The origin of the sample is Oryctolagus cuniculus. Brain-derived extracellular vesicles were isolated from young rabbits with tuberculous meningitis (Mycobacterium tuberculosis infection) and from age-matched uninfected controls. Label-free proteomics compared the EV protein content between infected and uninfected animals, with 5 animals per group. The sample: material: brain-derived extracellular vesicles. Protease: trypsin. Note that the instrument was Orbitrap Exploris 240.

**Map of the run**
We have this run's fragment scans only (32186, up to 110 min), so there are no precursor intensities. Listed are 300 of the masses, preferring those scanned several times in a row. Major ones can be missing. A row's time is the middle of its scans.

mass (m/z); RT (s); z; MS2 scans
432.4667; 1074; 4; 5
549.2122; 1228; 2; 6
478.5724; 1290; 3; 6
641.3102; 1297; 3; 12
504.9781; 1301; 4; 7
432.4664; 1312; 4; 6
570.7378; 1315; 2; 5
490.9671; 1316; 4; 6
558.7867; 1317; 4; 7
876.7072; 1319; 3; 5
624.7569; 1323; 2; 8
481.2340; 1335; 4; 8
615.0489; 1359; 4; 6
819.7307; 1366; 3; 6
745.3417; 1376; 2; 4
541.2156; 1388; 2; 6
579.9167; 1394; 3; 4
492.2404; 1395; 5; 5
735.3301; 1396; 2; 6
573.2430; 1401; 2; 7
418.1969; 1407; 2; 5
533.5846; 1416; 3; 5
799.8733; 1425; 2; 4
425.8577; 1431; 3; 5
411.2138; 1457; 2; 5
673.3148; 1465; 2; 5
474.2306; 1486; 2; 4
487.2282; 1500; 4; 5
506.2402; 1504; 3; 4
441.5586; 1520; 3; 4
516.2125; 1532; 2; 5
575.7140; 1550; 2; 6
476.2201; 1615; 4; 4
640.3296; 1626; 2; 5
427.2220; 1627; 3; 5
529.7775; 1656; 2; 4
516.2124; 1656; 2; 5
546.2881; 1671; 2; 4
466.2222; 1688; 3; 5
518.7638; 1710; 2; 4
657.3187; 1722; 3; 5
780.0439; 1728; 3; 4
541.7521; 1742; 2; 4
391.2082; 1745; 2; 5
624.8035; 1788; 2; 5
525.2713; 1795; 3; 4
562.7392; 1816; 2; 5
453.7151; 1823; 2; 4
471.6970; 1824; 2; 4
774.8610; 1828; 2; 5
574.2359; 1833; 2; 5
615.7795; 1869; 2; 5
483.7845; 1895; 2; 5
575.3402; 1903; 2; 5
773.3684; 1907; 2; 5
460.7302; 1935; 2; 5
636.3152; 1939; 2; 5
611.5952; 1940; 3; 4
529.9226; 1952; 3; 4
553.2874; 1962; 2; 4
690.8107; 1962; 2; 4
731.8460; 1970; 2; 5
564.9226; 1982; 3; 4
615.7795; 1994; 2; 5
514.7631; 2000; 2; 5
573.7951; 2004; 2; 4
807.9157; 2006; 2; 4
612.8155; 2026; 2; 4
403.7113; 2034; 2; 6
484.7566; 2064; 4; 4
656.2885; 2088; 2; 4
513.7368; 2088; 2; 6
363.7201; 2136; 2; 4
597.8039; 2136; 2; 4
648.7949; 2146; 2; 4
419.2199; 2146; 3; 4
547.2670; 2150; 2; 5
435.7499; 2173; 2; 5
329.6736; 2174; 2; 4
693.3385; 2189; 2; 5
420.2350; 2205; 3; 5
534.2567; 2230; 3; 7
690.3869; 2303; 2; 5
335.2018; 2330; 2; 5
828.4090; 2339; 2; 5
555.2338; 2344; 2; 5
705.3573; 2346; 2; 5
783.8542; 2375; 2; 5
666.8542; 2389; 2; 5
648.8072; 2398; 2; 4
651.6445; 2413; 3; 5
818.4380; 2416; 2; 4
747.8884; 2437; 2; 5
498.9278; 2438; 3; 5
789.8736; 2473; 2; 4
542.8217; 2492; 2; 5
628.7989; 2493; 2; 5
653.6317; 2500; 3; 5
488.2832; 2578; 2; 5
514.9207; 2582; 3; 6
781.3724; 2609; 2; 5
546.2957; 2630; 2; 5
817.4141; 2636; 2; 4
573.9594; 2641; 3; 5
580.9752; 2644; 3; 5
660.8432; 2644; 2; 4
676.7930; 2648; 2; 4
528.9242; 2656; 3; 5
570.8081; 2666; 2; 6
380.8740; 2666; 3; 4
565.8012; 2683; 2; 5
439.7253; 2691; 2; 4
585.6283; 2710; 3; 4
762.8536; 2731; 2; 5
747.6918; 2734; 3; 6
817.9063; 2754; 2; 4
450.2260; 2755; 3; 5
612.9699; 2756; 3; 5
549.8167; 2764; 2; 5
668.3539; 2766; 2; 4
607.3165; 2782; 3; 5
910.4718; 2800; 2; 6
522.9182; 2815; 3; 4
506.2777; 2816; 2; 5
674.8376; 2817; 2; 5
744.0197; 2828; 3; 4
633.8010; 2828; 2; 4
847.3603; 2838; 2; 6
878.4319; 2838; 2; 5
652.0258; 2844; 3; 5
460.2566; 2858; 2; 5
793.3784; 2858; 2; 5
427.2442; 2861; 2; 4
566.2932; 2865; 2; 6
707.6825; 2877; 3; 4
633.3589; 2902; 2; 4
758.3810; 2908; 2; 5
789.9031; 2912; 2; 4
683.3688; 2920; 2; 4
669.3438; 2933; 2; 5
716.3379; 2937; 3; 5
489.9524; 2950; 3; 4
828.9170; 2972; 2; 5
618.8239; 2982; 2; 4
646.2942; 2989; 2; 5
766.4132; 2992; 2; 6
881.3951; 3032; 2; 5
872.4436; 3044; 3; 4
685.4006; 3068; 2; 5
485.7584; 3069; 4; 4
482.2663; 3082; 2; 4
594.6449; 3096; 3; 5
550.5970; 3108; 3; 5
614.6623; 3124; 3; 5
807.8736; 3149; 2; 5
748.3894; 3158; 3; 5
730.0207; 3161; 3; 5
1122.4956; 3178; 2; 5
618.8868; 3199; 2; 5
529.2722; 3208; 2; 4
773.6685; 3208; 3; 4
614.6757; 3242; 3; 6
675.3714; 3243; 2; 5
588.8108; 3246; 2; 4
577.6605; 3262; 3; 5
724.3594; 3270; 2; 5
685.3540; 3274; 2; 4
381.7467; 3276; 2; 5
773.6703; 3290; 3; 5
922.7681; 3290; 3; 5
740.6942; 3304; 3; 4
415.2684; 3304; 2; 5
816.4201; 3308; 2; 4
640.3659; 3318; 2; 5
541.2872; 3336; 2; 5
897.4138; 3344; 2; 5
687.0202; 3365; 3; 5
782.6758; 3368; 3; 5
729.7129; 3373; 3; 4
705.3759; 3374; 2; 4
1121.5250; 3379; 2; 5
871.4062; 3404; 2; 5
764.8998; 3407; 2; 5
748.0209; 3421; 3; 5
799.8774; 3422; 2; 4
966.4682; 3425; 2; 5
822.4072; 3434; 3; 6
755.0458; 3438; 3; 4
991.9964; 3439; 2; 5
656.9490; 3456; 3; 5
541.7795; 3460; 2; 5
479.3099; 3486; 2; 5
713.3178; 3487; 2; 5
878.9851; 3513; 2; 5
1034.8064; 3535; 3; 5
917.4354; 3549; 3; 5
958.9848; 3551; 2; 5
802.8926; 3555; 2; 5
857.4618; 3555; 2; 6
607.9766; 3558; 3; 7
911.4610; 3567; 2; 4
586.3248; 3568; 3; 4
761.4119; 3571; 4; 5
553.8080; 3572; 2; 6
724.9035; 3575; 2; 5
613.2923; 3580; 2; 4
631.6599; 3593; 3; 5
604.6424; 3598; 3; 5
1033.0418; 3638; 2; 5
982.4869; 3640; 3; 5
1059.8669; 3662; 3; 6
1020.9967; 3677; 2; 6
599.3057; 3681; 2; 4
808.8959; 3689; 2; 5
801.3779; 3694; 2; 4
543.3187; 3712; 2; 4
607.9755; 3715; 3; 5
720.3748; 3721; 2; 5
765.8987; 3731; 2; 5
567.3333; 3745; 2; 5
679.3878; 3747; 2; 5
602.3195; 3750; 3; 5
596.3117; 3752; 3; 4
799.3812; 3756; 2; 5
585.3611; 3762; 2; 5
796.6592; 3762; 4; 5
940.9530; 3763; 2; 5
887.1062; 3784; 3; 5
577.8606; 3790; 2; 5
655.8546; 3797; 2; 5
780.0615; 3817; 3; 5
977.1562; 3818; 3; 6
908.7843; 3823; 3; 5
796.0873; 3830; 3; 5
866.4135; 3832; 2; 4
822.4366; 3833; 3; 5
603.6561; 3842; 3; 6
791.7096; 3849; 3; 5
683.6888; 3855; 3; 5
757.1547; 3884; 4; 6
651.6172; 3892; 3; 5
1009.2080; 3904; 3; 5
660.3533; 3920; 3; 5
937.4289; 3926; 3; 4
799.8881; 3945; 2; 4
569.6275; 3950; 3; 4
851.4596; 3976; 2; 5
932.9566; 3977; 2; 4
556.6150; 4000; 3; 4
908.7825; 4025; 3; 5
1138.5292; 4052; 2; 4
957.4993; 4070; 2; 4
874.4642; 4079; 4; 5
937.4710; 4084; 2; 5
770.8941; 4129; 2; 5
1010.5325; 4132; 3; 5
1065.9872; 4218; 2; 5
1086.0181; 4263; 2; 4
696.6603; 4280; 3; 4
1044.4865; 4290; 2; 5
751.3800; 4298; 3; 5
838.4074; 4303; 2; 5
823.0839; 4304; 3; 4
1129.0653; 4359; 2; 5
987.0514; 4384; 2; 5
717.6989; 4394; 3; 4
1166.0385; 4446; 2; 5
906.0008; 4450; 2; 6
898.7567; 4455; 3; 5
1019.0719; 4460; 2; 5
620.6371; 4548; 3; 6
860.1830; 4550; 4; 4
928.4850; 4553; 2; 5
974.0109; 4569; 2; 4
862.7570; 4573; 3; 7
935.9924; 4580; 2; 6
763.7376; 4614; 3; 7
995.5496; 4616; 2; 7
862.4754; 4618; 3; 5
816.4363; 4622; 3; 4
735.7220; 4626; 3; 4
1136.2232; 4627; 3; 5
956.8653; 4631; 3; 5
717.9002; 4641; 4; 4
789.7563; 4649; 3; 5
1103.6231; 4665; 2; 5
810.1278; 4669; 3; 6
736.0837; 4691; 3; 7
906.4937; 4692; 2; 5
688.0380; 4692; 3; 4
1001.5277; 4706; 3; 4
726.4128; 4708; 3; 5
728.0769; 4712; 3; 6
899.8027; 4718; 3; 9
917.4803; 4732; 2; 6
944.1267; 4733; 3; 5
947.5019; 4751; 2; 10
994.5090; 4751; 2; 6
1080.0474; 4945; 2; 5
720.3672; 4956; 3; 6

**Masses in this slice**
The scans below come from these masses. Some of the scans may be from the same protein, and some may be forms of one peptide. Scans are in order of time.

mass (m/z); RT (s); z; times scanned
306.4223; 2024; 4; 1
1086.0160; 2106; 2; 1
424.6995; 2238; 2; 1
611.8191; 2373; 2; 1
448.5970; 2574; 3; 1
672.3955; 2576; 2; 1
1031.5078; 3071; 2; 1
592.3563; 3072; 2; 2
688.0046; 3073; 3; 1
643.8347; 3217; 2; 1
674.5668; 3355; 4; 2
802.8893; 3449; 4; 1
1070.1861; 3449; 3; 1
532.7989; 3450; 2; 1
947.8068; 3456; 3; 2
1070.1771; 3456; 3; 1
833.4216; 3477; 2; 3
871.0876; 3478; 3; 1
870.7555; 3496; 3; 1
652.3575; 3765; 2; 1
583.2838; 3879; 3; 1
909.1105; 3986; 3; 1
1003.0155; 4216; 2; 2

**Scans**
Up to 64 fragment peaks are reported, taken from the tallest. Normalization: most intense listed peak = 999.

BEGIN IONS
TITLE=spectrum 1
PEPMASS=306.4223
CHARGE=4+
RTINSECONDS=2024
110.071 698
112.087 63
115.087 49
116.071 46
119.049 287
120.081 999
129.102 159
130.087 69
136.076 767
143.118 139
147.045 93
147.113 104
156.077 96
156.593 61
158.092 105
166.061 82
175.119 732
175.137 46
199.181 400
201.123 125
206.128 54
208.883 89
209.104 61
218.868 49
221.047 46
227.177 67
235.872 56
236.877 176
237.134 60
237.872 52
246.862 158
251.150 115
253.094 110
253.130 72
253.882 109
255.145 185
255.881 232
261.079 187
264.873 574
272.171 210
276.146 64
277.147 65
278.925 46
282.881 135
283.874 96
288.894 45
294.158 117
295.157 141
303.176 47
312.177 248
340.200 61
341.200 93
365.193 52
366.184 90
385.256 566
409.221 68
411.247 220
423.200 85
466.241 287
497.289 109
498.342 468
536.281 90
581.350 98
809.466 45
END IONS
Labelled peaks: 175.12 y1 +R | 312.18 y2 +H | 156.59 y2^2 | 411.25 y3 +V | 206.13 y3^2 | 581.35 y5 +GI | 809.47 y7 +DL | 158.09 y1-NH3 | 423.20 int. HDLG | 110.07 imm. H | 112.09 imm. R-NH3 | 136.08 imm. Y
Rank 1: YLHDLGIVHR, probability 99%
From: calcium/calmodulin-dependent protein kinase (CAMK1, G1TI79)

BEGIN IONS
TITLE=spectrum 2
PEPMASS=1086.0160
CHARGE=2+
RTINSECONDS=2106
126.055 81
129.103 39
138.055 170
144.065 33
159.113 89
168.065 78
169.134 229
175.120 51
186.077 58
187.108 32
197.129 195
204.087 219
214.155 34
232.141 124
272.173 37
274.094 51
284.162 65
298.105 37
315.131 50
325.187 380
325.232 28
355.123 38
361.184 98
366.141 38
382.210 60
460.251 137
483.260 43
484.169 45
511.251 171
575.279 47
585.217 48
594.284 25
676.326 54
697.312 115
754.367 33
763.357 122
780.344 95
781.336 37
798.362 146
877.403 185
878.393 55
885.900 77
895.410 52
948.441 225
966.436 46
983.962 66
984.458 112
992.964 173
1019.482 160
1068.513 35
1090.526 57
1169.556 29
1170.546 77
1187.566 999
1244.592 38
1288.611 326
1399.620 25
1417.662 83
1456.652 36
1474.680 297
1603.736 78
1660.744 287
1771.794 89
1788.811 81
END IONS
Labelled peaks: 175.12 y1 +R | 232.14 y2 +G | 361.18 y3 +E | 460.25 y4 +V | 575.28 y5 +D | 676.33 y6 +T | 763.36 y7 +S | 877.40 y8 +N | 948.44 y9 +A | 1019.48 y10 +A | 1090.53 y11 +A | 1187.57 y12 +P | 594.28 y12^2 | 1288.61 y13 +T | 1417.66 y14 +E | 1474.68 y15 +G | 1603.74 y16 +E | 1660.74 y17 +G | 1788.81 y18 +Q | 992.96 y20^2 +PV | 187.11 b2 +SV | 284.16 b3 +P | 754.37 b8 | 984.46 b10 +ET | 1169.56 y12-H2O | 1170.55 y12-NH3 | 1456.65 y15-H2O | 1771.79 y18-NH3 | 885.90 y18-H2O^2 | 983.96 y20-H2O^2 | 159.11 a2 | 169.13 int. VP-CO | 197.13 int. VP | 315.13 int. QGE | 325.19 int. PVQ | 382.21 int. PVQG | 511.25 int. PVQGE
Rank 1: SVPVQGEGETPAAANSTDVEGR, probability 99%
From: General vesicular transport factor p115 (USO1, A0A5F9CGJ2)

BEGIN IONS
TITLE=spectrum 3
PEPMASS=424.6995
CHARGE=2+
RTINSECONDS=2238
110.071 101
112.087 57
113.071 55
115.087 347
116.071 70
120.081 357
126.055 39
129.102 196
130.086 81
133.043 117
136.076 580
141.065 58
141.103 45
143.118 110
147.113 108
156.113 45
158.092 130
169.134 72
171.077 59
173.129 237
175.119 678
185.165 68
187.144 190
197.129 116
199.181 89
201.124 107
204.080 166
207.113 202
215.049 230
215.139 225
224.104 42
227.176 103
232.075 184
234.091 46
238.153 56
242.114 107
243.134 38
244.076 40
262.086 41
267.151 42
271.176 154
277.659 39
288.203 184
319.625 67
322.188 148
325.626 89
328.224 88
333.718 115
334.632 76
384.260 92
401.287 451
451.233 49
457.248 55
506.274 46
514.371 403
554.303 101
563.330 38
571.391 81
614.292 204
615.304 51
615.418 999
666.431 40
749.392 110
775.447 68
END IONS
Labelled peaks: -
Rank 1: no confident match

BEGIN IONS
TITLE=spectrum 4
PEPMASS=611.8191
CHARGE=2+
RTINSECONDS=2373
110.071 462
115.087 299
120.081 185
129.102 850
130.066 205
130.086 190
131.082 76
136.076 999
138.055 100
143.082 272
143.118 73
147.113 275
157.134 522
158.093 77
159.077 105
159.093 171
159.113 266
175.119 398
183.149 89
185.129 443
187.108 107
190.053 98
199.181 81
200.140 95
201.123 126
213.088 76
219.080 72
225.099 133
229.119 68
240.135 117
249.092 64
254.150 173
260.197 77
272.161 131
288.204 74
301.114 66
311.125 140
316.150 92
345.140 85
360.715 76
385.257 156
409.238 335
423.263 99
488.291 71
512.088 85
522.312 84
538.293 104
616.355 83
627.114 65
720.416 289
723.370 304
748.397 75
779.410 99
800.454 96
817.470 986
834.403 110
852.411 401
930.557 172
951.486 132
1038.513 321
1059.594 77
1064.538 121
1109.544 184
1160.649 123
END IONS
Labelled peaks: 147.11 y1 +K | 260.20 y2 +L | 423.26 y3 +Y | 538.29 y4 +D | 723.37 y6 +GQ | 852.41 y7 +E | 951.49 y8 +V | 1038.51 y9 +S | 1109.54 y10 +A | 185.13 b2 +IA | 272.16 b3 +S | 129.10 y1-H2O | 130.09 y1-NH3 | 834.40 y7-H2O | 254.15 b3-H2O | 157.13 a2 | 301.11 int. GQD | 316.15 int. SVE | 136.08 imm. Y
Rank 1: IASVEGQDYLK, probability 99%
From: RNA-splicing ligase RtcB homolog (RTCB, G1SUU7)
Looks chimeric with: AASDIAM[+15.9949]TELPPTHPIR, 3+, precursor 612.65. Ions: 143.08 b2 | 175.12 y1 | 288.20 y2 | 345.14 b4 | 385.26 y3 | 522.31 y4 | 720.42 y6 | 817.47 y7 | 930.56 y8 | 1059.59 y9 | 1160.65 y10

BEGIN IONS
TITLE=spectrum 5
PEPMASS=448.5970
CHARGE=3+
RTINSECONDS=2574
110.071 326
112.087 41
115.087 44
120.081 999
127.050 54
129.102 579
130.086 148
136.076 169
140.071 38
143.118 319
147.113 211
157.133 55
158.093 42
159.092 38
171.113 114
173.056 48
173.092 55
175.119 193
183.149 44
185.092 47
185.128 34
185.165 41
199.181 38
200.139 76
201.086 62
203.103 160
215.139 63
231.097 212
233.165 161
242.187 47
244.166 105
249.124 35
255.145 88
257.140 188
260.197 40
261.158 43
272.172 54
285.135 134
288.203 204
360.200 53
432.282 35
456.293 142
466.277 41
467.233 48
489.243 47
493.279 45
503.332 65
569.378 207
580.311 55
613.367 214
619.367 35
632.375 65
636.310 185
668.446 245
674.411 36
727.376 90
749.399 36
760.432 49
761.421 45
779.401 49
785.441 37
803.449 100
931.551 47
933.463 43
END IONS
Labelled peaks: 147.11 y1 +K | 260.20 y2 +L | 432.28 y4 +AT | 674.41 y6 +EL | 803.45 y7 +E | 931.55 y8 +K | 466.28 y8^2 | 171.11 b2 +VA | 129.10 y1-H2O | 130.09 y1-NH3 | 242.19 y2-H2O | 785.44 y7-H2O | 143.12 a2
Rank 1: VAELKEELATLK, probability 99%
From: General vesicular transport factor p115 (USO1, A0A5F9CGJ2)

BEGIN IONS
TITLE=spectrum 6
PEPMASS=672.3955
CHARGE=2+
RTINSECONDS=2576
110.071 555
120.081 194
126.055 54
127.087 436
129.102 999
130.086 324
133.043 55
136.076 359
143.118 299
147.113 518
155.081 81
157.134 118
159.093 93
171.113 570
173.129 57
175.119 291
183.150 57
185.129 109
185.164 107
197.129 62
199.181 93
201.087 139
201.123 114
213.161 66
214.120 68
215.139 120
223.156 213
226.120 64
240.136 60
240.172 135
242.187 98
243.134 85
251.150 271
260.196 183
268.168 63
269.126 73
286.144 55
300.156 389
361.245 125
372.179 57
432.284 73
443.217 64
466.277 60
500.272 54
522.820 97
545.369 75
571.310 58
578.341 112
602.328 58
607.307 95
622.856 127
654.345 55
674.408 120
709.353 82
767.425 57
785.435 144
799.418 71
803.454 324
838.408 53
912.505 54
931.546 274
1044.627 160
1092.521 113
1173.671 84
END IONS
Same neutral mass as scan 5, at another charge and at about the same time. The peaks in common include that scan's b2, y1, y2, y4, y6, y7, y8 and y8^2.
Labelled peaks: 147.11 y1 +K | 260.20 y2 +L | 361.25 y3 +T | 432.28 y4 +A | 545.37 y5 +L | 674.41 y6 +E | 803.45 y7 +E | 931.55 y8 +K | 466.28 y8^2 | 1044.63 y9 +L | 522.82 y9^2 | 1173.67 y10 +E | 622.86 y11^2 +A | 171.11 b2 +VA | 300.16 b3 +E | 799.42 b7 | 912.51 b8 +L | 129.10 y1-H2O | 130.09 y1-NH3 | 242.19 y2-H2O | 785.44 y7-H2O | 578.34 y10-H2O^2 | 143.12 a2 | 157.13 int. LA-CO | 185.13 int. LA | 197.13 int. TL-H2O | 201.09 int. AE | 215.14 int. TL | 243.13 int. EL | 372.18 int. EEL | 443.22 int. EELA | 500.27 int. ELKE
Rank 1: VAELKEELATLK, probability 99%
From: General vesicular transport factor p115 (USO1, A0A5F9CGJ2)

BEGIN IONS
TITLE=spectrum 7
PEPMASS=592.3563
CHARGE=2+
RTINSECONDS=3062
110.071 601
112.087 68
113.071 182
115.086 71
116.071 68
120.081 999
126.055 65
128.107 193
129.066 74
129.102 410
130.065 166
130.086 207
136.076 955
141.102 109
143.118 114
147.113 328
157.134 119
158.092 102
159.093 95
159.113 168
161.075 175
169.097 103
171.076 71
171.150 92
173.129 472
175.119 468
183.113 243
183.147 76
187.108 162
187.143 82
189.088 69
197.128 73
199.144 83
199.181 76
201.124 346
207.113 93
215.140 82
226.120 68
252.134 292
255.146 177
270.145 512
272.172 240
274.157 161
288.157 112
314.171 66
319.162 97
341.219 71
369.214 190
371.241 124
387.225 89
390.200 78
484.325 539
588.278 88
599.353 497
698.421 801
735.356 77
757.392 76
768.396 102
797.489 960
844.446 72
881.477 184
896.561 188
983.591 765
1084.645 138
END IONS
Labelled peaks: 175.12 y1 +R | 272.17 y2 +P | 371.24 y3 +V | 484.33 y4 +I | 599.35 y5 +D | 698.42 y6 +V | 797.49 y7 +V | 896.56 y8 +V | 983.59 y9 +S | 1084.65 y10 +T | 201.12 b2 +VT | 288.16 b3 +S | 387.23 b4 +V | 158.09 y1-NH3 | 255.15 y2-NH3 | 183.11 b2-H2O | 270.15 b3-H2O | 369.21 b4-H2O | 173.13 a2 | 159.11 int. SV-CO | 169.10 int. SV-H2O | 171.08 int. TS-H2O | 171.15 int. VV-CO | 187.11 int. SV | 189.09 int. TS | 197.13 int. VP | 199.14 int. VV | 314.17 int. VVD | 112.09 imm. R-NH3
Rank 1: VTSVVVDIVPR, probability 99%
From: Acylamino-acid-releasing enzyme (APEH, P25154)

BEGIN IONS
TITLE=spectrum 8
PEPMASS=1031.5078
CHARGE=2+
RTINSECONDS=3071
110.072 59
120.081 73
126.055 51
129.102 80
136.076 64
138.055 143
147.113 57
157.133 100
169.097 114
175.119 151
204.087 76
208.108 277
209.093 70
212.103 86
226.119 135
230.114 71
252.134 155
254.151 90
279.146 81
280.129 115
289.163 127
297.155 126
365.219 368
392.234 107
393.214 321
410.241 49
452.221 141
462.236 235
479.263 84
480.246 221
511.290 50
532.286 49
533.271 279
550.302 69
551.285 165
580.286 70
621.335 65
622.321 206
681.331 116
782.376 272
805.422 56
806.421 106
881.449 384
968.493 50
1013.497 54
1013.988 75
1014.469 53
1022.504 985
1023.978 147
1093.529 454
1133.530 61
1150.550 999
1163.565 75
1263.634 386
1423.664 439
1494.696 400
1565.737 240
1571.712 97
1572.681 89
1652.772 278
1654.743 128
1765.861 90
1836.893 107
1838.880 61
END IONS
Labelled peaks: 175.12 y1 +R | 289.16 y3 +GG | 452.22 y4 +Y | 580.29 y5 +Q | 681.33 y6 +T | 782.38 y7 +T | 881.45 y8 +V | 1093.53 y10 +PD | 1150.55 y11 +G | 1263.63 y12 +L | 1423.66 y13 +C[+57.0215] | 1494.70 y14 +A | 1565.74 y15 +A | 1652.77 y16 +S | 1765.86 y17 +L | 1836.89 y18 +A | 226.12 b2 +QP | 297.16 b3 +A | 410.24 b4 +L | 1133.53 y11-NH3 | 208.11 b2-H2O | 209.09 b2-NH3 | 279.15 b3-H2O | 280.13 b3-NH3 | 392.23 b4-H2O | 393.21 b4-NH3 | 479.26 b5-H2O | 480.25 b5-NH3 | 550.30 b6-H2O | 551.29 b6-NH3 | 621.34 b7-H2O | 622.32 b7-NH3 | 1163.57 b12-H2O | 1022.50 precursor-H2O^2 | 169.10 int. PA | 212.10 int. TQ-H2O | 230.11 int. TQ | 511.29 int. PALSAA | 136.08 imm. Y
Rank 1: QPALSAAC[+57.0215]LGPDVTTQYGGR, probability 99%
From: Acylamino-acid-releasing enzyme (APEH, P25154)

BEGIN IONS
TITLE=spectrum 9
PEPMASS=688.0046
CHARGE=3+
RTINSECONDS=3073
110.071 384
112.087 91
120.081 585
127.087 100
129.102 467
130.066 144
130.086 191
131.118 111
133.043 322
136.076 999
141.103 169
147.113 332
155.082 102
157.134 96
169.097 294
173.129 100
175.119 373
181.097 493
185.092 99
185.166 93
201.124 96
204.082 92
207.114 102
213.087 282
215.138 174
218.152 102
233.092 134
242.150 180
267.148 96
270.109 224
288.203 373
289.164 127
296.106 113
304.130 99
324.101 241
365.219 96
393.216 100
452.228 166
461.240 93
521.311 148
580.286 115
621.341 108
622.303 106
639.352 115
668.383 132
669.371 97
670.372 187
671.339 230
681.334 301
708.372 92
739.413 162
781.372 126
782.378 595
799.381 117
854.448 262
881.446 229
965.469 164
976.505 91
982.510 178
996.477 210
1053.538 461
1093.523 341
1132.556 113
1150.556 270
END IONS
Same neutral mass as scan 8, in a different charge state and at about the same time. Shared peaks include that scan's y3, y4, y5, y6, y7, y8, y10 and y11.
Labelled peaks: 175.12 y1 +R | 289.16 y3 +GG | 452.23 y4 +Y | 580.29 y5 +Q | 681.33 y6 +T | 782.38 y7 +T | 881.45 y8 +V | 996.48 y9 +D | 1093.52 y10 +P | 1150.56 y11 +G | 639.35 b7 | 799.38 b8 +C[+57.0215] | 1132.56 y11-H2O | 393.22 b4-NH3 | 621.34 b7-H2O | 781.37 b8-H2O | 270.11 int. GPD | 112.09 imm. R-NH3 | 133.04 imm. C(cam) | 136.08 imm. Y
Rank 1: QPALSAAC[+57.0215]LGPDVTTQYGGR, probability 99%
From: Acylamino-acid-releasing enzyme (APEH, P25154)
Looks chimeric with: YC[+57.0215]AQDAFFQVK, 2+, precursor 688.82. Ions: 147.11 y1 | 324.10 b2 | 521.31 y4 | 668.38 y5 | 739.41 y6 | 854.45 y7 | 1053.54 y9

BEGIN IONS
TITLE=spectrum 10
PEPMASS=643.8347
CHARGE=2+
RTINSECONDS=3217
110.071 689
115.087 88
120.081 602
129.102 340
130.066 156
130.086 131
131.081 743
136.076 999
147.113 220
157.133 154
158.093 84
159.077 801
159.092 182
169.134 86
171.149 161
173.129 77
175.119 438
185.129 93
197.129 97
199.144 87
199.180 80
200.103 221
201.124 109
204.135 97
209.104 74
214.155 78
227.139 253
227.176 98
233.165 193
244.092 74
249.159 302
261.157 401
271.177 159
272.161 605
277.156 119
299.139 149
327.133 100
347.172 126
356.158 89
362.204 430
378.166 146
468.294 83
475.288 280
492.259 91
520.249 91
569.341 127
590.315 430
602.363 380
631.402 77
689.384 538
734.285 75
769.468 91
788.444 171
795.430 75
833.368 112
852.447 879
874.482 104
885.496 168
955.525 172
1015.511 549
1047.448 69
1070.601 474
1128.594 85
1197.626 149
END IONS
Labelled peaks: 147.11 y1 +K | 204.14 y2 +G | 261.16 y3 +G | 362.20 y4 +T | 475.29 y5 +L | 590.32 y6 +D | 689.38 y7 +V | 852.45 y8 +Y | 1015.51 y9 +Y | 1128.59 y10 +L | 159.08 b2 +SA | 272.16 b3 +L | 129.10 y1-H2O | 130.09 y1-NH3 | 131.08 a2 | 157.13 int. AL-CO | 185.13 int. AL | 249.16 int. LY-CO | 277.16 int. LY | 299.14 int. YY-CO | 327.13 int. YY | 378.17 int. YVD | 136.08 imm. Y
Rank 1: SALYYVDLTGGK, probability 99%
From: Acylamino-acid-releasing enzyme (APEH, P25154)
Looks chimeric with: ASYGHSMVVDPWGTVVAR, 3+, precursor 644.65. Ions: 175.12 y1 | 602.36 y6 | 788.44 y7 | 833.37 b8 | 885.50 y8

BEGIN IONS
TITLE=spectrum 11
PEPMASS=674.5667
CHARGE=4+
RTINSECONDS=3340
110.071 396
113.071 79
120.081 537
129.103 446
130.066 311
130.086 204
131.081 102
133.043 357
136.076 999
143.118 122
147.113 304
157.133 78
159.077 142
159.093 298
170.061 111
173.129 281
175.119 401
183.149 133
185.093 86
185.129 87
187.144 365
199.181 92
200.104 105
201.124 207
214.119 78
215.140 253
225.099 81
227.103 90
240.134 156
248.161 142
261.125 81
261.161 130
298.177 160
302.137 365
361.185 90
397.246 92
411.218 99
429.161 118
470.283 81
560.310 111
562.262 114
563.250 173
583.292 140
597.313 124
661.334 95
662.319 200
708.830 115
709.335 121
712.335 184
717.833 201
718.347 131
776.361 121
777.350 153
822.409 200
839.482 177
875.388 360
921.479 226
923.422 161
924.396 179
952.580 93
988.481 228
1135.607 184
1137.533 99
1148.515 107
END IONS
Labelled peaks: 147.11 y1 +K | 248.16 y2 +T | 411.22 y3 +Y | 597.31 y4 +W | 712.34 y5 +D | 875.39 y6 +Y | 988.48 y7 +L | 1148.52 y8 +C[+57.0215] | 261.13 b2 +YP | 560.31 b5 +SLV | 717.83 b12^2 | 129.10 y1-H2O | 130.09 y1-NH3 | 708.83 b12-H2O^2 | 298.18 int. PSL | 397.25 int. PSLV | 110.07 imm. H | 133.04 imm. C(cam) | 136.08 imm. Y | 159.09 imm. W | 709.34 b12-H2O^2+i
Rank 1: YPSLVPHHQC[+57.0215]SQLC[+57.0215]LYDWYTK, probability 99%
From: Acylamino-acid-releasing enzyme (APEH, P25154)

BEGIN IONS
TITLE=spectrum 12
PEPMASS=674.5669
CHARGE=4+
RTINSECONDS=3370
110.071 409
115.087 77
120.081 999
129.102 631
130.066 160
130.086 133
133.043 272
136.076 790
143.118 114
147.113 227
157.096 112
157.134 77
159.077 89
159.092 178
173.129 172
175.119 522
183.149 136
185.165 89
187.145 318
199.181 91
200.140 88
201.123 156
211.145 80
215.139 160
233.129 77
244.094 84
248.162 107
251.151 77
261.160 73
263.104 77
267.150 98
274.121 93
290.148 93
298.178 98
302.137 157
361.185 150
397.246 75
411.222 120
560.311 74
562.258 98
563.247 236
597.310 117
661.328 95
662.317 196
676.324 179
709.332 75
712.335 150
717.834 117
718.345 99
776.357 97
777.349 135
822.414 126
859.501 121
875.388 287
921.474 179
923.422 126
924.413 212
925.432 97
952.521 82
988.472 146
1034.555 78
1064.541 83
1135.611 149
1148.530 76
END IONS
The same precursor as scan 11. The peaks in common include that scan's y1, y2, y3, y4, y5, y6, y7 and y8.
Labelled peaks: 147.11 y1 +K | 248.16 y2 +T | 411.22 y3 +Y | 597.31 y4 +W | 712.34 y5 +D | 875.39 y6 +Y | 988.47 y7 +L | 1148.53 y8 +C[+57.0215] | 560.31 b5 | 717.83 b12^2 | 129.10 y1-H2O | 130.09 y1-NH3 | 290.15 y4-H2O^2 | 709.33 b12-NH3^2 | 233.13 a2 | 298.18 int. PSL | 397.25 int. PSLV | 110.07 imm. H | 133.04 imm. C(cam) | 136.08 imm. Y | 159.09 imm. W
Rank 1: YPSLVPHHQC[+57.0215]SQLC[+57.0215]LYDWYTK, probability 99%
From: Acylamino-acid-releasing enzyme (APEH, P25154)

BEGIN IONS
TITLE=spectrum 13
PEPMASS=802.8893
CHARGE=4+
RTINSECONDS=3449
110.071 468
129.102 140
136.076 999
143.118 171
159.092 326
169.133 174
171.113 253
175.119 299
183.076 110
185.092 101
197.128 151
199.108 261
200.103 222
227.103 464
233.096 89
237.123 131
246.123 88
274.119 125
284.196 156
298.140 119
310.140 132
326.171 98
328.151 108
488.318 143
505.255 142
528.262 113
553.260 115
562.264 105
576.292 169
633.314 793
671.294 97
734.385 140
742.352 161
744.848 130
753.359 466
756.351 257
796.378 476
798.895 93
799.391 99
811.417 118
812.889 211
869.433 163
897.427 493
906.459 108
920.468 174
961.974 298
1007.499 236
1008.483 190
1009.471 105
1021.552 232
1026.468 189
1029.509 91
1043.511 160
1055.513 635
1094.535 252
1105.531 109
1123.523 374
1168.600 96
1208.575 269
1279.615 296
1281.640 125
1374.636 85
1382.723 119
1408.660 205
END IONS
Labelled peaks: 175.12 y1 +R | 505.26 y4 +C[+57.0215]VA | 576.29 y5 +A | 633.31 y6 +G | 796.38 y7 +Y | 897.43 y8 +T | 1026.47 y9 +E | 1123.52 y10 +P | 562.26 y10^2 | 171.11 b2 +VA | 284.20 b3 +L | 1374.64 b14 | 756.35 b15^2 +H | 812.89 b16^2 +L | 869.43 b17^2 +I | 961.97 b19^2 +GQ | 1043.51 b20^2 +Y | 553.26 y10-H2O^2 | 143.12 a2 | 199.11 int. PE-CO | 227.10 int. PE | 310.14 int. PET-H2O | 328.15 int. PET | 110.07 imm. H | 136.08 imm. Y
Rank 1: VALMGGSHGGFLSC[+57.0215]HLIGQYPETYGAC[+57.0215]VAR, probability 90%
From: Acylamino-acid-releasing enzyme (APEH, P25154)
Looks chimeric with: VPEANSSWMDTVIR, 2+, precursor 802.89. Ions: 197.13 b2 | 326.17 b3 | 488.32 y4 | 734.39 y6 | 920.47 y7 | 1007.50 y8 | 1094.54 y9 | 1208.58 y10 | 1279.62 y11 | 1408.66 y12

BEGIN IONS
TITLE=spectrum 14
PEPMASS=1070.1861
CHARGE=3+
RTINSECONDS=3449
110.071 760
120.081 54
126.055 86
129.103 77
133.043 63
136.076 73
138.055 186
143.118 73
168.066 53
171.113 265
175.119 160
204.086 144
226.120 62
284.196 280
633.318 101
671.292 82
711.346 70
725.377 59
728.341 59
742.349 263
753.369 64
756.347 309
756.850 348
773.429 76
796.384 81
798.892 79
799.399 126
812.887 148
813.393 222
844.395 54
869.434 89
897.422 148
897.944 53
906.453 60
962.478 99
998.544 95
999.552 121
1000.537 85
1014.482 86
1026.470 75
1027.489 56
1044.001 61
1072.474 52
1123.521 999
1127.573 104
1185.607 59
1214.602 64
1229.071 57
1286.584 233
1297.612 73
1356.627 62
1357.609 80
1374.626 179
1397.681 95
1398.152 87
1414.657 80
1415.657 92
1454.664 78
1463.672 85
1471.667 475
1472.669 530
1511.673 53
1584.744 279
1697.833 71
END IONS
Same neutral mass as scan 13, in a different charge state and at about the same time. Shared peaks include that scan's b16^2, b17^2, y1, y6, y7, y8, y9 and y10.
Labelled peaks: 175.12 y1 +R | 633.32 y6 | 796.38 y7 +Y | 897.42 y8 +T | 1026.47 y9 +E | 1123.52 y10 +P | 1286.58 y11 +Y | 1414.66 y12 +Q | 1471.67 y13 +G | 1584.74 y14 +I | 1697.83 y15 +L | 171.11 b2 +VA | 284.20 b3 +L | 753.37 b8 | 1014.48 b11 +GGF | 1127.57 b12 +L | 1214.60 b13 +S | 1374.63 b14 +C[+57.0215] | 1511.67 b15 +H | 756.35 b15^2 | 812.89 b16^2 +L | 869.43 b17^2 +I | 897.94 b18^2 +G | 1356.63 b14-H2O | 143.12 a2 | 725.38 a8 | 110.07 imm. H | 120.08 imm. F | 133.04 imm. C(cam) | 136.08 imm. Y | 756.85 b15^2+i | 813.39 b16^2+i | 1415.66 y12+i | 1472.67 y13+i
Rank 1: VALMGGSHGGFLSC[+57.0215]HLIGQYPETYGAC[+57.0215]VAR, probability 90%
From: Acylamino-acid-releasing enzyme (APEH, P25154)

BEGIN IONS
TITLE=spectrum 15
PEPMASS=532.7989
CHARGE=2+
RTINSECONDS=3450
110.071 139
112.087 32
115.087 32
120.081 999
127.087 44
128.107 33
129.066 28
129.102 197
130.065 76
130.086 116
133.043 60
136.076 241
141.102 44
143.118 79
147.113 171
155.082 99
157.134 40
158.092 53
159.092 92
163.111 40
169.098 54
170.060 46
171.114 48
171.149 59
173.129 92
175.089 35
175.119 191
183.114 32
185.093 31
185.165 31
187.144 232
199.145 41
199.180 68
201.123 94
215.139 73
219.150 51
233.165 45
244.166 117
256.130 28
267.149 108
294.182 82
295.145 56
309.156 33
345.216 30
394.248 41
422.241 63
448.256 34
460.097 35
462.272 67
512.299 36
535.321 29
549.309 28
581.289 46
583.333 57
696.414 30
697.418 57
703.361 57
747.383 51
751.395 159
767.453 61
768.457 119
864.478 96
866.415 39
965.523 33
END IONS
Labelled peaks: 175.12 y1 +R | 581.29 y4 +VC[+57.0215]F | 751.40 y6 +GL | 864.48 y7 +L | 965.52 y8 +T | 201.12 b2 +VT | 158.09 y1-NH3 | 183.11 b2-H2O | 173.13 a2 | 112.09 imm. R-NH3 | 120.08 imm. F | 133.04 imm. C(cam)
Rank 1: VTLGLVC[+57.0215]FR, probability 99%
From: Aromatic-L-amino-acid decarboxylase (DDC, G1T8G7)

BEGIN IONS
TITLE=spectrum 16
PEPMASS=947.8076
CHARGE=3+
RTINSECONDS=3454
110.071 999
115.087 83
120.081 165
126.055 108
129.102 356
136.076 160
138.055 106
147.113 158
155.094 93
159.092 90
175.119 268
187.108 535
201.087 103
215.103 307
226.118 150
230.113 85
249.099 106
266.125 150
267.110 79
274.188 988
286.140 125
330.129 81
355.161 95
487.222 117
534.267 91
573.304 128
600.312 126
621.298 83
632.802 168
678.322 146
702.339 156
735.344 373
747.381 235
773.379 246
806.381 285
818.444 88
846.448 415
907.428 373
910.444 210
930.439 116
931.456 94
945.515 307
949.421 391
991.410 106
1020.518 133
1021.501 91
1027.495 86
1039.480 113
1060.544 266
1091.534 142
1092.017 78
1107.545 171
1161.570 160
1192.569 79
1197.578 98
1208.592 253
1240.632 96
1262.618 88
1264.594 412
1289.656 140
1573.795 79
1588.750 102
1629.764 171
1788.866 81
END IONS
Labelled peaks: 147.11 y1 +K | 534.27 y5 | 621.30 y6 +S | 678.32 y7 +G | 735.34 y8 +G | 806.38 y9 +A | 907.43 y10 +T | 1020.52 y11 +L | 1107.55 y12 +S | 1208.59 y13 +T | 487.22 b4 | 600.31 b5 +L | 747.38 b6 +F | 846.45 b7 +V | 945.52 b8 +V | 1060.54 b9 +D | 1289.66 b11 +TQ | 129.10 y1-H2O | 230.11 int. TAG | 120.08 imm. F | 159.09 imm. W
Rank 1: SRQDLFVVDTQTGSVTSLTAGGSGGSWK, probability 99%
From: Acylamino-acid-releasing enzyme (APEH, P25154)

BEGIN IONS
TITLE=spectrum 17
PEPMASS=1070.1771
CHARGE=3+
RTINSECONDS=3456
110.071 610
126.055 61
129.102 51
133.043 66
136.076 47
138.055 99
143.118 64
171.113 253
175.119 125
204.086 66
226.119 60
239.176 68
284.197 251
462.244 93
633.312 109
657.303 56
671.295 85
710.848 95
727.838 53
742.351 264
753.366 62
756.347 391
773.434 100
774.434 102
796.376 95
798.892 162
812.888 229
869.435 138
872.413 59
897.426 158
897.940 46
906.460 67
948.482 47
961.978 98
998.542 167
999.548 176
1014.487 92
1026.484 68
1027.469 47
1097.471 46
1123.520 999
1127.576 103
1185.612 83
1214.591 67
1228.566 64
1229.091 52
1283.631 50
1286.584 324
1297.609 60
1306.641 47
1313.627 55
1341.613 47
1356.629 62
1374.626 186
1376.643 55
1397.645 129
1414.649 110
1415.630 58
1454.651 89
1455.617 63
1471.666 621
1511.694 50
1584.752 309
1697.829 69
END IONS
The same neutral mass as scan 13, at another charge and at about the same time. The peaks in common include scan 13's b16^2, b17^2, b19^2, y1, y6, y7, y8 and y10.
Labelled peaks: 175.12 y1 +R | 633.31 y6 | 796.38 y7 +Y | 897.43 y8 +T | 1123.52 y10 +PE | 1286.58 y11 +Y | 1414.65 y12 +Q | 1471.67 y13 +G | 1584.75 y14 +I | 1697.83 y15 +L | 1228.57 y22^2 | 1397.65 y26^2 | 171.11 b2 +VA | 284.20 b3 +L | 753.37 b8 | 1014.49 b11 +GGF | 1127.58 b12 +L | 1214.59 b13 +S | 1374.63 b14 +C[+57.0215] | 1511.69 b15 +H | 756.35 b15^2 | 812.89 b16^2 +L | 869.44 b17^2 +I | 897.94 b18^2 +G | 961.98 b19^2 +Q | 1454.65 y13-NH3 | 1356.63 b14-H2O | 143.12 a2 | 110.07 imm. H | 133.04 imm. C(cam) | 136.08 imm. Y
Rank 1: VALMGGSHGGFLSC[+57.0215]HLIGQYPETYGAC[+57.0215]VAR, probability 99%
From: Acylamino-acid-releasing enzyme (APEH, P25154)

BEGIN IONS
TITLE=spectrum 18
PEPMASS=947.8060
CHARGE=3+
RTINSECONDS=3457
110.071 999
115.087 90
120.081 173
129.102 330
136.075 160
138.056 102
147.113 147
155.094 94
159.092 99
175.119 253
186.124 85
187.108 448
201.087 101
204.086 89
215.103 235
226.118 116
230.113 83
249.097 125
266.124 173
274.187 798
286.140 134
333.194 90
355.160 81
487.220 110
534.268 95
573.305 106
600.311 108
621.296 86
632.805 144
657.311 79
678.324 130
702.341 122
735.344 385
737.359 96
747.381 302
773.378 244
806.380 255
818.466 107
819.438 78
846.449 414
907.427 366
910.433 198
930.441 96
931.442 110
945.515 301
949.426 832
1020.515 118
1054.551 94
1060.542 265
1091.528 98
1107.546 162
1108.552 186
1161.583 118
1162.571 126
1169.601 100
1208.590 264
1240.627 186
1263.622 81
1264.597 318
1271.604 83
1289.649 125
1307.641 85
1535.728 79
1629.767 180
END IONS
The same precursor as scan 16 and at about the same time. Recurring here: scan 16's y6, y7, y8, y9, y10, y11, y12 and y13.
Labelled peaks: 147.11 y1 +K | 333.19 y2 +W | 534.27 y5 +GGS | 621.30 y6 +S | 678.32 y7 +G | 735.34 y8 +G | 806.38 y9 +A | 907.43 y10 +T | 1020.52 y11 +L | 1107.55 y12 +S | 1208.59 y13 +T | 600.31 b5 | 747.38 b6 +F | 846.45 b7 +V | 945.52 b8 +V | 1060.54 b9 +D | 1161.58 b10 +T | 1289.65 b11 +Q | 129.10 y1-H2O | 1535.73 y17-NH3 | 230.11 int. TAG | 120.08 imm. F | 159.09 imm. W | 1108.55 y12+i
Rank 1: SRQDLFVVDTQTGSVTSLTAGGSGGSWK, probability 99%
From: Acylamino-acid-releasing enzyme (APEH, P25154)

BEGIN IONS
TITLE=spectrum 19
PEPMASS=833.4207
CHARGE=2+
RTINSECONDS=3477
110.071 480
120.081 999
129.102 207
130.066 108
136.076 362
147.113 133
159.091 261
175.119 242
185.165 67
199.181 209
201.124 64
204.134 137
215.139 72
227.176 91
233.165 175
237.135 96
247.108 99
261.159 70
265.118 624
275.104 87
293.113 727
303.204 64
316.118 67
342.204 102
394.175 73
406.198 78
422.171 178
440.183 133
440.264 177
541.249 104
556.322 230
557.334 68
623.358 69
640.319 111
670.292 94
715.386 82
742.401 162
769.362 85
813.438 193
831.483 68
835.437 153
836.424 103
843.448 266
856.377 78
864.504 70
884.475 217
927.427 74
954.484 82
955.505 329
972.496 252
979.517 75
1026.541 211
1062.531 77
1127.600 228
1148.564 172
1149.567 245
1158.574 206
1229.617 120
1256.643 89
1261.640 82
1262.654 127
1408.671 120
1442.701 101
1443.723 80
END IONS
Labelled peaks: 175.12 y1 +R | 293.11 b2 +YE | 406.20 b3 +L | 813.44 y8-NH3 | 275.10 b2-H2O | 265.12 a2 | 136.08 imm. Y
Rank 1: YELLSDDSLAISSPR, probability 60%
From: Acylamino-acid-releasing enzyme (APEH, P25154), if the peptide is right

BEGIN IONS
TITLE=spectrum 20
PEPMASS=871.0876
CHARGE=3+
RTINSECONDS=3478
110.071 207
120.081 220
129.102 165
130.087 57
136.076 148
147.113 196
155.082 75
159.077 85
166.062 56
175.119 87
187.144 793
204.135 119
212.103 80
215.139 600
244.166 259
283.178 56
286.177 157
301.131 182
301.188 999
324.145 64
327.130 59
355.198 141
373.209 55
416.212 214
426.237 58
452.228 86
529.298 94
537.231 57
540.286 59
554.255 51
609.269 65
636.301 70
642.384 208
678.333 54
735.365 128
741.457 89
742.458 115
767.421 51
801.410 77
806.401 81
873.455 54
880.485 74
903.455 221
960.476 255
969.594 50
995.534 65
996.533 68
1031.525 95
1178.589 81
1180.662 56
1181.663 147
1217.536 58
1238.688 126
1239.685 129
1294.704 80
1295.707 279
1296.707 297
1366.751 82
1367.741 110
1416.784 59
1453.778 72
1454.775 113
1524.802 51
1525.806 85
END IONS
Labelled peaks: 175.12 y1 +R | 735.37 y7 | 806.40 y8 +A | 903.46 y9 +P | 960.48 y10 +G | 1031.53 y11 +A | 1178.59 y12 +F | 452.23 b7^2 | 110.07 imm. H | 120.08 imm. F | 136.08 imm. Y
Rank 1: QYLVFHDEDSVVFAGPAGSSVETR selected as M+1, probability 90%
From: Acylamino-acid-releasing enzyme (APEH, P25154)

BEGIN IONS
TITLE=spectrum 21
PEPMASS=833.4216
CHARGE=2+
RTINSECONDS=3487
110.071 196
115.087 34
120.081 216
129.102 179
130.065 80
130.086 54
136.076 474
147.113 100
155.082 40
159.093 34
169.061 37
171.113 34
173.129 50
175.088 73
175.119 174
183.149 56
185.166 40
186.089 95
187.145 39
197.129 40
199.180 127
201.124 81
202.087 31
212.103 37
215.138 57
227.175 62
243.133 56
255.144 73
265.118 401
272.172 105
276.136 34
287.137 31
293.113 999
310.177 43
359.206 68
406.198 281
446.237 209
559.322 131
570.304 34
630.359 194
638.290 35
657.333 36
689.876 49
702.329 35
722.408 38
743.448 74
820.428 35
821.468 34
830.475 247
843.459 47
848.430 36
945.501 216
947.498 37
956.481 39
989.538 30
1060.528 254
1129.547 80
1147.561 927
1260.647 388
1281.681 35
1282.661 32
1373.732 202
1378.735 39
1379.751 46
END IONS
Labelled peaks: 175.12 y1 +R | 272.17 y2 +P | 359.21 y3 +S | 446.24 y4 +S | 559.32 y5 +I | 630.36 y6 +A | 743.45 y7 +L | 830.48 y8 +S | 945.50 y9 +D | 1060.53 y10 +D | 1147.56 y11 +S | 1260.65 y12 +L | 1373.73 y13 +L | 293.11 b2 +YE | 406.20 b3 +L | 255.14 y2-NH3 | 1129.55 y11-H2O | 265.12 a2 | 173.13 int. LS-CO | 199.18 int. LL-CO | 201.12 int. LS | 215.14 int. EL-CO | 227.18 int. LL | 243.13 int. EL | 136.08 imm. Y
Rank 1: YELLSDDSLAISSPR, probability 99%
From: Acylamino-acid-releasing enzyme (APEH, P25154)

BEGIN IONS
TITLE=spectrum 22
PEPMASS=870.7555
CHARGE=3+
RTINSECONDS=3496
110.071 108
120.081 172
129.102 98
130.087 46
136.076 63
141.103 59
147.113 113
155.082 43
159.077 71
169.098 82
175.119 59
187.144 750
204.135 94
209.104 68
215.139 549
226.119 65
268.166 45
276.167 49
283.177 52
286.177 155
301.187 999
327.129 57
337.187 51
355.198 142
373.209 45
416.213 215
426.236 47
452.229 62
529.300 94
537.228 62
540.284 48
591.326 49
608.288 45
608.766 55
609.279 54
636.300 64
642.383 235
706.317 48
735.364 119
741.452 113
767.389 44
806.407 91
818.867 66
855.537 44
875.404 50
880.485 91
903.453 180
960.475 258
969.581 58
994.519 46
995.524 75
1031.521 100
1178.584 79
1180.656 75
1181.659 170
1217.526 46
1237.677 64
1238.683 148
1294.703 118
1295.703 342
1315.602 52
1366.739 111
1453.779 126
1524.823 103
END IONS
Labelled peaks: 175.12 y1 +R | 276.17 y2 +T | 735.36 y7 | 806.41 y8 +A | 960.48 y10 +GP | 1031.52 y11 +A | 1178.58 y12 +F | 903.45 b7 | 452.23 b7^2 | 1217.53 b10-NH3 | 608.77 b10-H2O^2 | 1315.60 b11-H2O | 110.07 imm. H | 120.08 imm. F | 136.08 imm. Y
Rank 1: QYLVFHDEDSVVFAGPAGSSVETR, probability 90%
From: Acylamino-acid-releasing enzyme (APEH, P25154)
Looks chimeric with: TLASAGGPDNLVLLDPGK, 2+, precursor 869.47. Ions: 147.11 y1 | 204.14 y2 | 215.14 b2 | 286.18 b3 | 301.19 y3 | 373.21 b4 | 416.21 y4 | 529.30 y5 | 642.38 y6 | 741.45 y7 | 1180.66 y11 | 1237.68 y12 | 1294.70 y13

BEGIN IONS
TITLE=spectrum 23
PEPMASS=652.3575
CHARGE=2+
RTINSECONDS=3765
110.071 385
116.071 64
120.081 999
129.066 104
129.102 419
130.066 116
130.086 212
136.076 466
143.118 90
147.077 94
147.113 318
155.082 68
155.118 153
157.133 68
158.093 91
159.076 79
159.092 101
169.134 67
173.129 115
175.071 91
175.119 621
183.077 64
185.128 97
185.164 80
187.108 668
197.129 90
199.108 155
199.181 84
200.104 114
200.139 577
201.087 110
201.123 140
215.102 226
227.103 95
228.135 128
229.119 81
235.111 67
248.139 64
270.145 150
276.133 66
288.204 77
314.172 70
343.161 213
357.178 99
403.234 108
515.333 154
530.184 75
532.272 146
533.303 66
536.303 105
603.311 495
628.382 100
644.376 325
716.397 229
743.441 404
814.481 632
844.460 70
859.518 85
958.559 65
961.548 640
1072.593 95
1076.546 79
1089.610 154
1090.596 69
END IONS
Labelled peaks: 175.12 y1 +R | 288.20 y2 +L | 515.33 y4 +QV | 644.38 y5 +E | 743.44 y6 +V | 814.48 y7 +A | 961.55 y8 +F | 1089.61 y9 +Q | 215.10 b2 +DV | 343.16 b3 +Q | 158.09 y1-NH3 | 314.17 y5-NH3^2 | 1072.59 y9-NH3 | 536.30 y9-H2O^2 | 187.11 a2 | 200.14 int. VQ-CO | 201.12 int. VE-CO | 228.14 int. VQ | 229.12 int. VE | 248.14 int. QF-CO | 276.13 int. QF | 357.18 int. VEQ | 120.08 imm. F
Rank 1: DVQFAVEQVLR, probability 99%
From: Acylamino-acid-releasing enzyme (APEH, P25154)
Looks chimeric with: SSLSSAQADFNQLAELDR, 3+, precursor 651.32. Ions: 175.07 b2 | 403.23 y3 | 532.27 y4 | 603.31 y5 | 716.40 y6 | 844.46 y7

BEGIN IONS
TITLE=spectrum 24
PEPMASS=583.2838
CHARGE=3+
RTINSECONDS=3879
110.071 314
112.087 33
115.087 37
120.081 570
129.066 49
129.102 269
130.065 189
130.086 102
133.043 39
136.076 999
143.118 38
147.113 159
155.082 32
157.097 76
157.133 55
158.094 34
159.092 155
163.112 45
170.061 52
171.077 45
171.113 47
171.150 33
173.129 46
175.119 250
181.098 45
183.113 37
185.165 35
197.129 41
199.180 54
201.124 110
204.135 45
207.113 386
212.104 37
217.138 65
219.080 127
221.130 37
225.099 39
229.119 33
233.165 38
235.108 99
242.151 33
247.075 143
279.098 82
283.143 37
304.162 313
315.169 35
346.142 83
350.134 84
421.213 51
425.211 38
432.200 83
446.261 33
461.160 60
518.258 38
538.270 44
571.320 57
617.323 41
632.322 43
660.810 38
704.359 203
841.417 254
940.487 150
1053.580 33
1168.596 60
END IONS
Labelled peaks: 175.12 y1 +R | 304.16 y2 +E | 518.26 y4 +VD | 617.32 y5 +V | 704.36 y6 +S | 841.42 y7 +H | 421.21 y7^2 | 940.49 y8 +V | 1053.58 y9 +I | 1168.60 y10 +D | 235.11 b2 +AY | 350.13 b3 +D | 158.09 y1-NH3 | 207.11 a2 | 201.12 int. DI-CO | 219.08 int. DM-CO | 225.10 int. HS | 229.12 int. DI | 247.08 int. DM | 279.10 int. YD | 346.14 int. DMV | 110.07 imm. H | 112.09 imm. R-NH3 | 136.08 imm. Y
Rank 1: AYDMVDIVHSVVDER, probability 99%
From: Propionyl-CoA carboxylase beta chain, mitochondrial (PCCB, G1TTK6)

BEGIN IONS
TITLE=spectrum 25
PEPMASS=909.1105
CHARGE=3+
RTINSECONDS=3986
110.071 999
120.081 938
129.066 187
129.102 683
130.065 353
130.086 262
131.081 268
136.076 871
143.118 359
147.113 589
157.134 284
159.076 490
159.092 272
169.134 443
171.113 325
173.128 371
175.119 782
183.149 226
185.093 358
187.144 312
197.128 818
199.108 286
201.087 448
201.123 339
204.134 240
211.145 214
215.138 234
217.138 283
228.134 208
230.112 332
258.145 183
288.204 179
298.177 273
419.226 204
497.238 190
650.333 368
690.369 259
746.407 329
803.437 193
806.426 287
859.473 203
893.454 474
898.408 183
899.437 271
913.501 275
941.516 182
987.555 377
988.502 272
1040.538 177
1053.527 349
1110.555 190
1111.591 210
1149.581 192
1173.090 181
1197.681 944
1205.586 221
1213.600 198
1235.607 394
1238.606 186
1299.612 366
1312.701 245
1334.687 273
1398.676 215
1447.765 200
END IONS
Labelled peaks: -
Rank 1: none found

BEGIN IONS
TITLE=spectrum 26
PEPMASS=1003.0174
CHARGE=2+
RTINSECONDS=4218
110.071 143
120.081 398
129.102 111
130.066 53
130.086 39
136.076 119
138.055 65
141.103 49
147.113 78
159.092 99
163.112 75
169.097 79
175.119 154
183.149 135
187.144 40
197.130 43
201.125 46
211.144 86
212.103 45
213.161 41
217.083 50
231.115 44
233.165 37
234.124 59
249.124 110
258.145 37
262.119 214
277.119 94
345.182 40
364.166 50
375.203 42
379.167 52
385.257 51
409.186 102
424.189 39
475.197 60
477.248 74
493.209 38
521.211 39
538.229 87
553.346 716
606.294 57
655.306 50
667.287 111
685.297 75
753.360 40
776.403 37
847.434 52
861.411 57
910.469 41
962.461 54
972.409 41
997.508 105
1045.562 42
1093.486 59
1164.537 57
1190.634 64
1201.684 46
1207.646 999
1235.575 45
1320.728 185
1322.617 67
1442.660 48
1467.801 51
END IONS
Labelled peaks: 175.12 y1 +R | 385.26 y3 +PI | 553.35 y5 +PA | 910.47 y8 +NQD | 997.51 y9 +S | 1207.65 y11 +PL | 1320.73 y12 +L | 1467.80 y13 +F | 277.12 b2 +EF | 424.19 b3 +F | 538.23 b4 +N | 685.30 b5 +F | 667.29 b5-H2O | 249.12 a2 | 141.10 int. PA-CO | 169.10 int. PA | 183.15 int. LP-CO | 201.13 int. LS | 211.14 int. LP | 234.12 int. FN-CO | 262.12 int. FN | 375.20 int. NFL | 409.19 int. FFN | 655.31 int. PLSNQD | 120.08 imm. F
Rank 1: EFFNFLPLSNQDPAPIR, probability 99%
From: Propionyl-CoA carboxylase beta chain, mitochondrial (PCCB, G1TTK6)

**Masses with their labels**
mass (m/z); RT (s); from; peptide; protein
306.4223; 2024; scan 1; YLHDLGIVHR; CAMK1
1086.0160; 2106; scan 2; SVPVQGEGETPAAANSTDVEGR; USO1
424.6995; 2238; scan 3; no label; -
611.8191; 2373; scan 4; IASVEGQDYLK; RTCB
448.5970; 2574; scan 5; VAELKEELATLK; USO1
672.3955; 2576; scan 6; VAELKEELATLK; USO1
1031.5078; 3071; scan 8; QPALSAAC[+57.0215]LGPDVTTQYGGR; APEH
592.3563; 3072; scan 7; VTSVVVDIVPR; APEH
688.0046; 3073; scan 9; QPALSAAC[+57.0215]LGPDVTTQYGGR; APEH
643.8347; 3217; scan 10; SALYYVDLTGGK; APEH
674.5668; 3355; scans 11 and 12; YPSLVPHHQC[+57.0215]SQLC[+57.0215]LYDWYTK; APEH
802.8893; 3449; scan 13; VALMGGSHGGFLSC[+57.0215]HLIGQYPETYGAC[+57.0215]VAR; APEH
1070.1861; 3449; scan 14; VALMGGSHGGFLSC[+57.0215]HLIGQYPETYGAC[+57.0215]VAR; APEH
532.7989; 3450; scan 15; VTLGLVC[+57.0215]FR; DDC
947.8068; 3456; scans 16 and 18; SRQDLFVVDTQTGSVTSLTAGGSGGSWK; APEH
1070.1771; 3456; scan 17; VALMGGSHGGFLSC[+57.0215]HLIGQYPETYGAC[+57.0215]VAR; APEH
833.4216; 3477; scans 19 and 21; YELLSDDSLAISSPR; APEH
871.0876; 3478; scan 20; QYLVFHDEDSVVFAGPAGSSVETR selected as M+1; APEH
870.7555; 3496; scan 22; QYLVFHDEDSVVFAGPAGSSVETR; APEH
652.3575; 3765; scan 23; DVQFAVEQVLR; APEH
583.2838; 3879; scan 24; AYDMVDIVHSVVDER; PCCB
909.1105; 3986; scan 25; no label; -
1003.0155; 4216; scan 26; EFFNFLPLSNQDPAPIR; PCCB

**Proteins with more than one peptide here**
- Scans 2, 5 and 6: 2 peptides of General vesicular transport factor p115 (USO1, A0A5F9CGJ2). These scans cover residues 793-804 and 834-855 of its 970 residues.
- Scans 7, 8, 9, 10, 11, 12, 13, 14, 16, 17, 18, 20, 21, 22 and 23: 9 peptides of Acylamino-acid-releasing enzyme (APEH, P25154). These scans cover residues 23-42, 66-89, 280-306, 319-350, 384-411, 562-572 and 581-610 of its 737 residues. Scan 19 may belong here too.
- Scans 24 and 26: 2 peptides of Propionyl-CoA carboxylase beta chain, mitochondrial (PCCB, G1TTK6). These scans cover residues 273-289 and 313-327 of its 539 residues.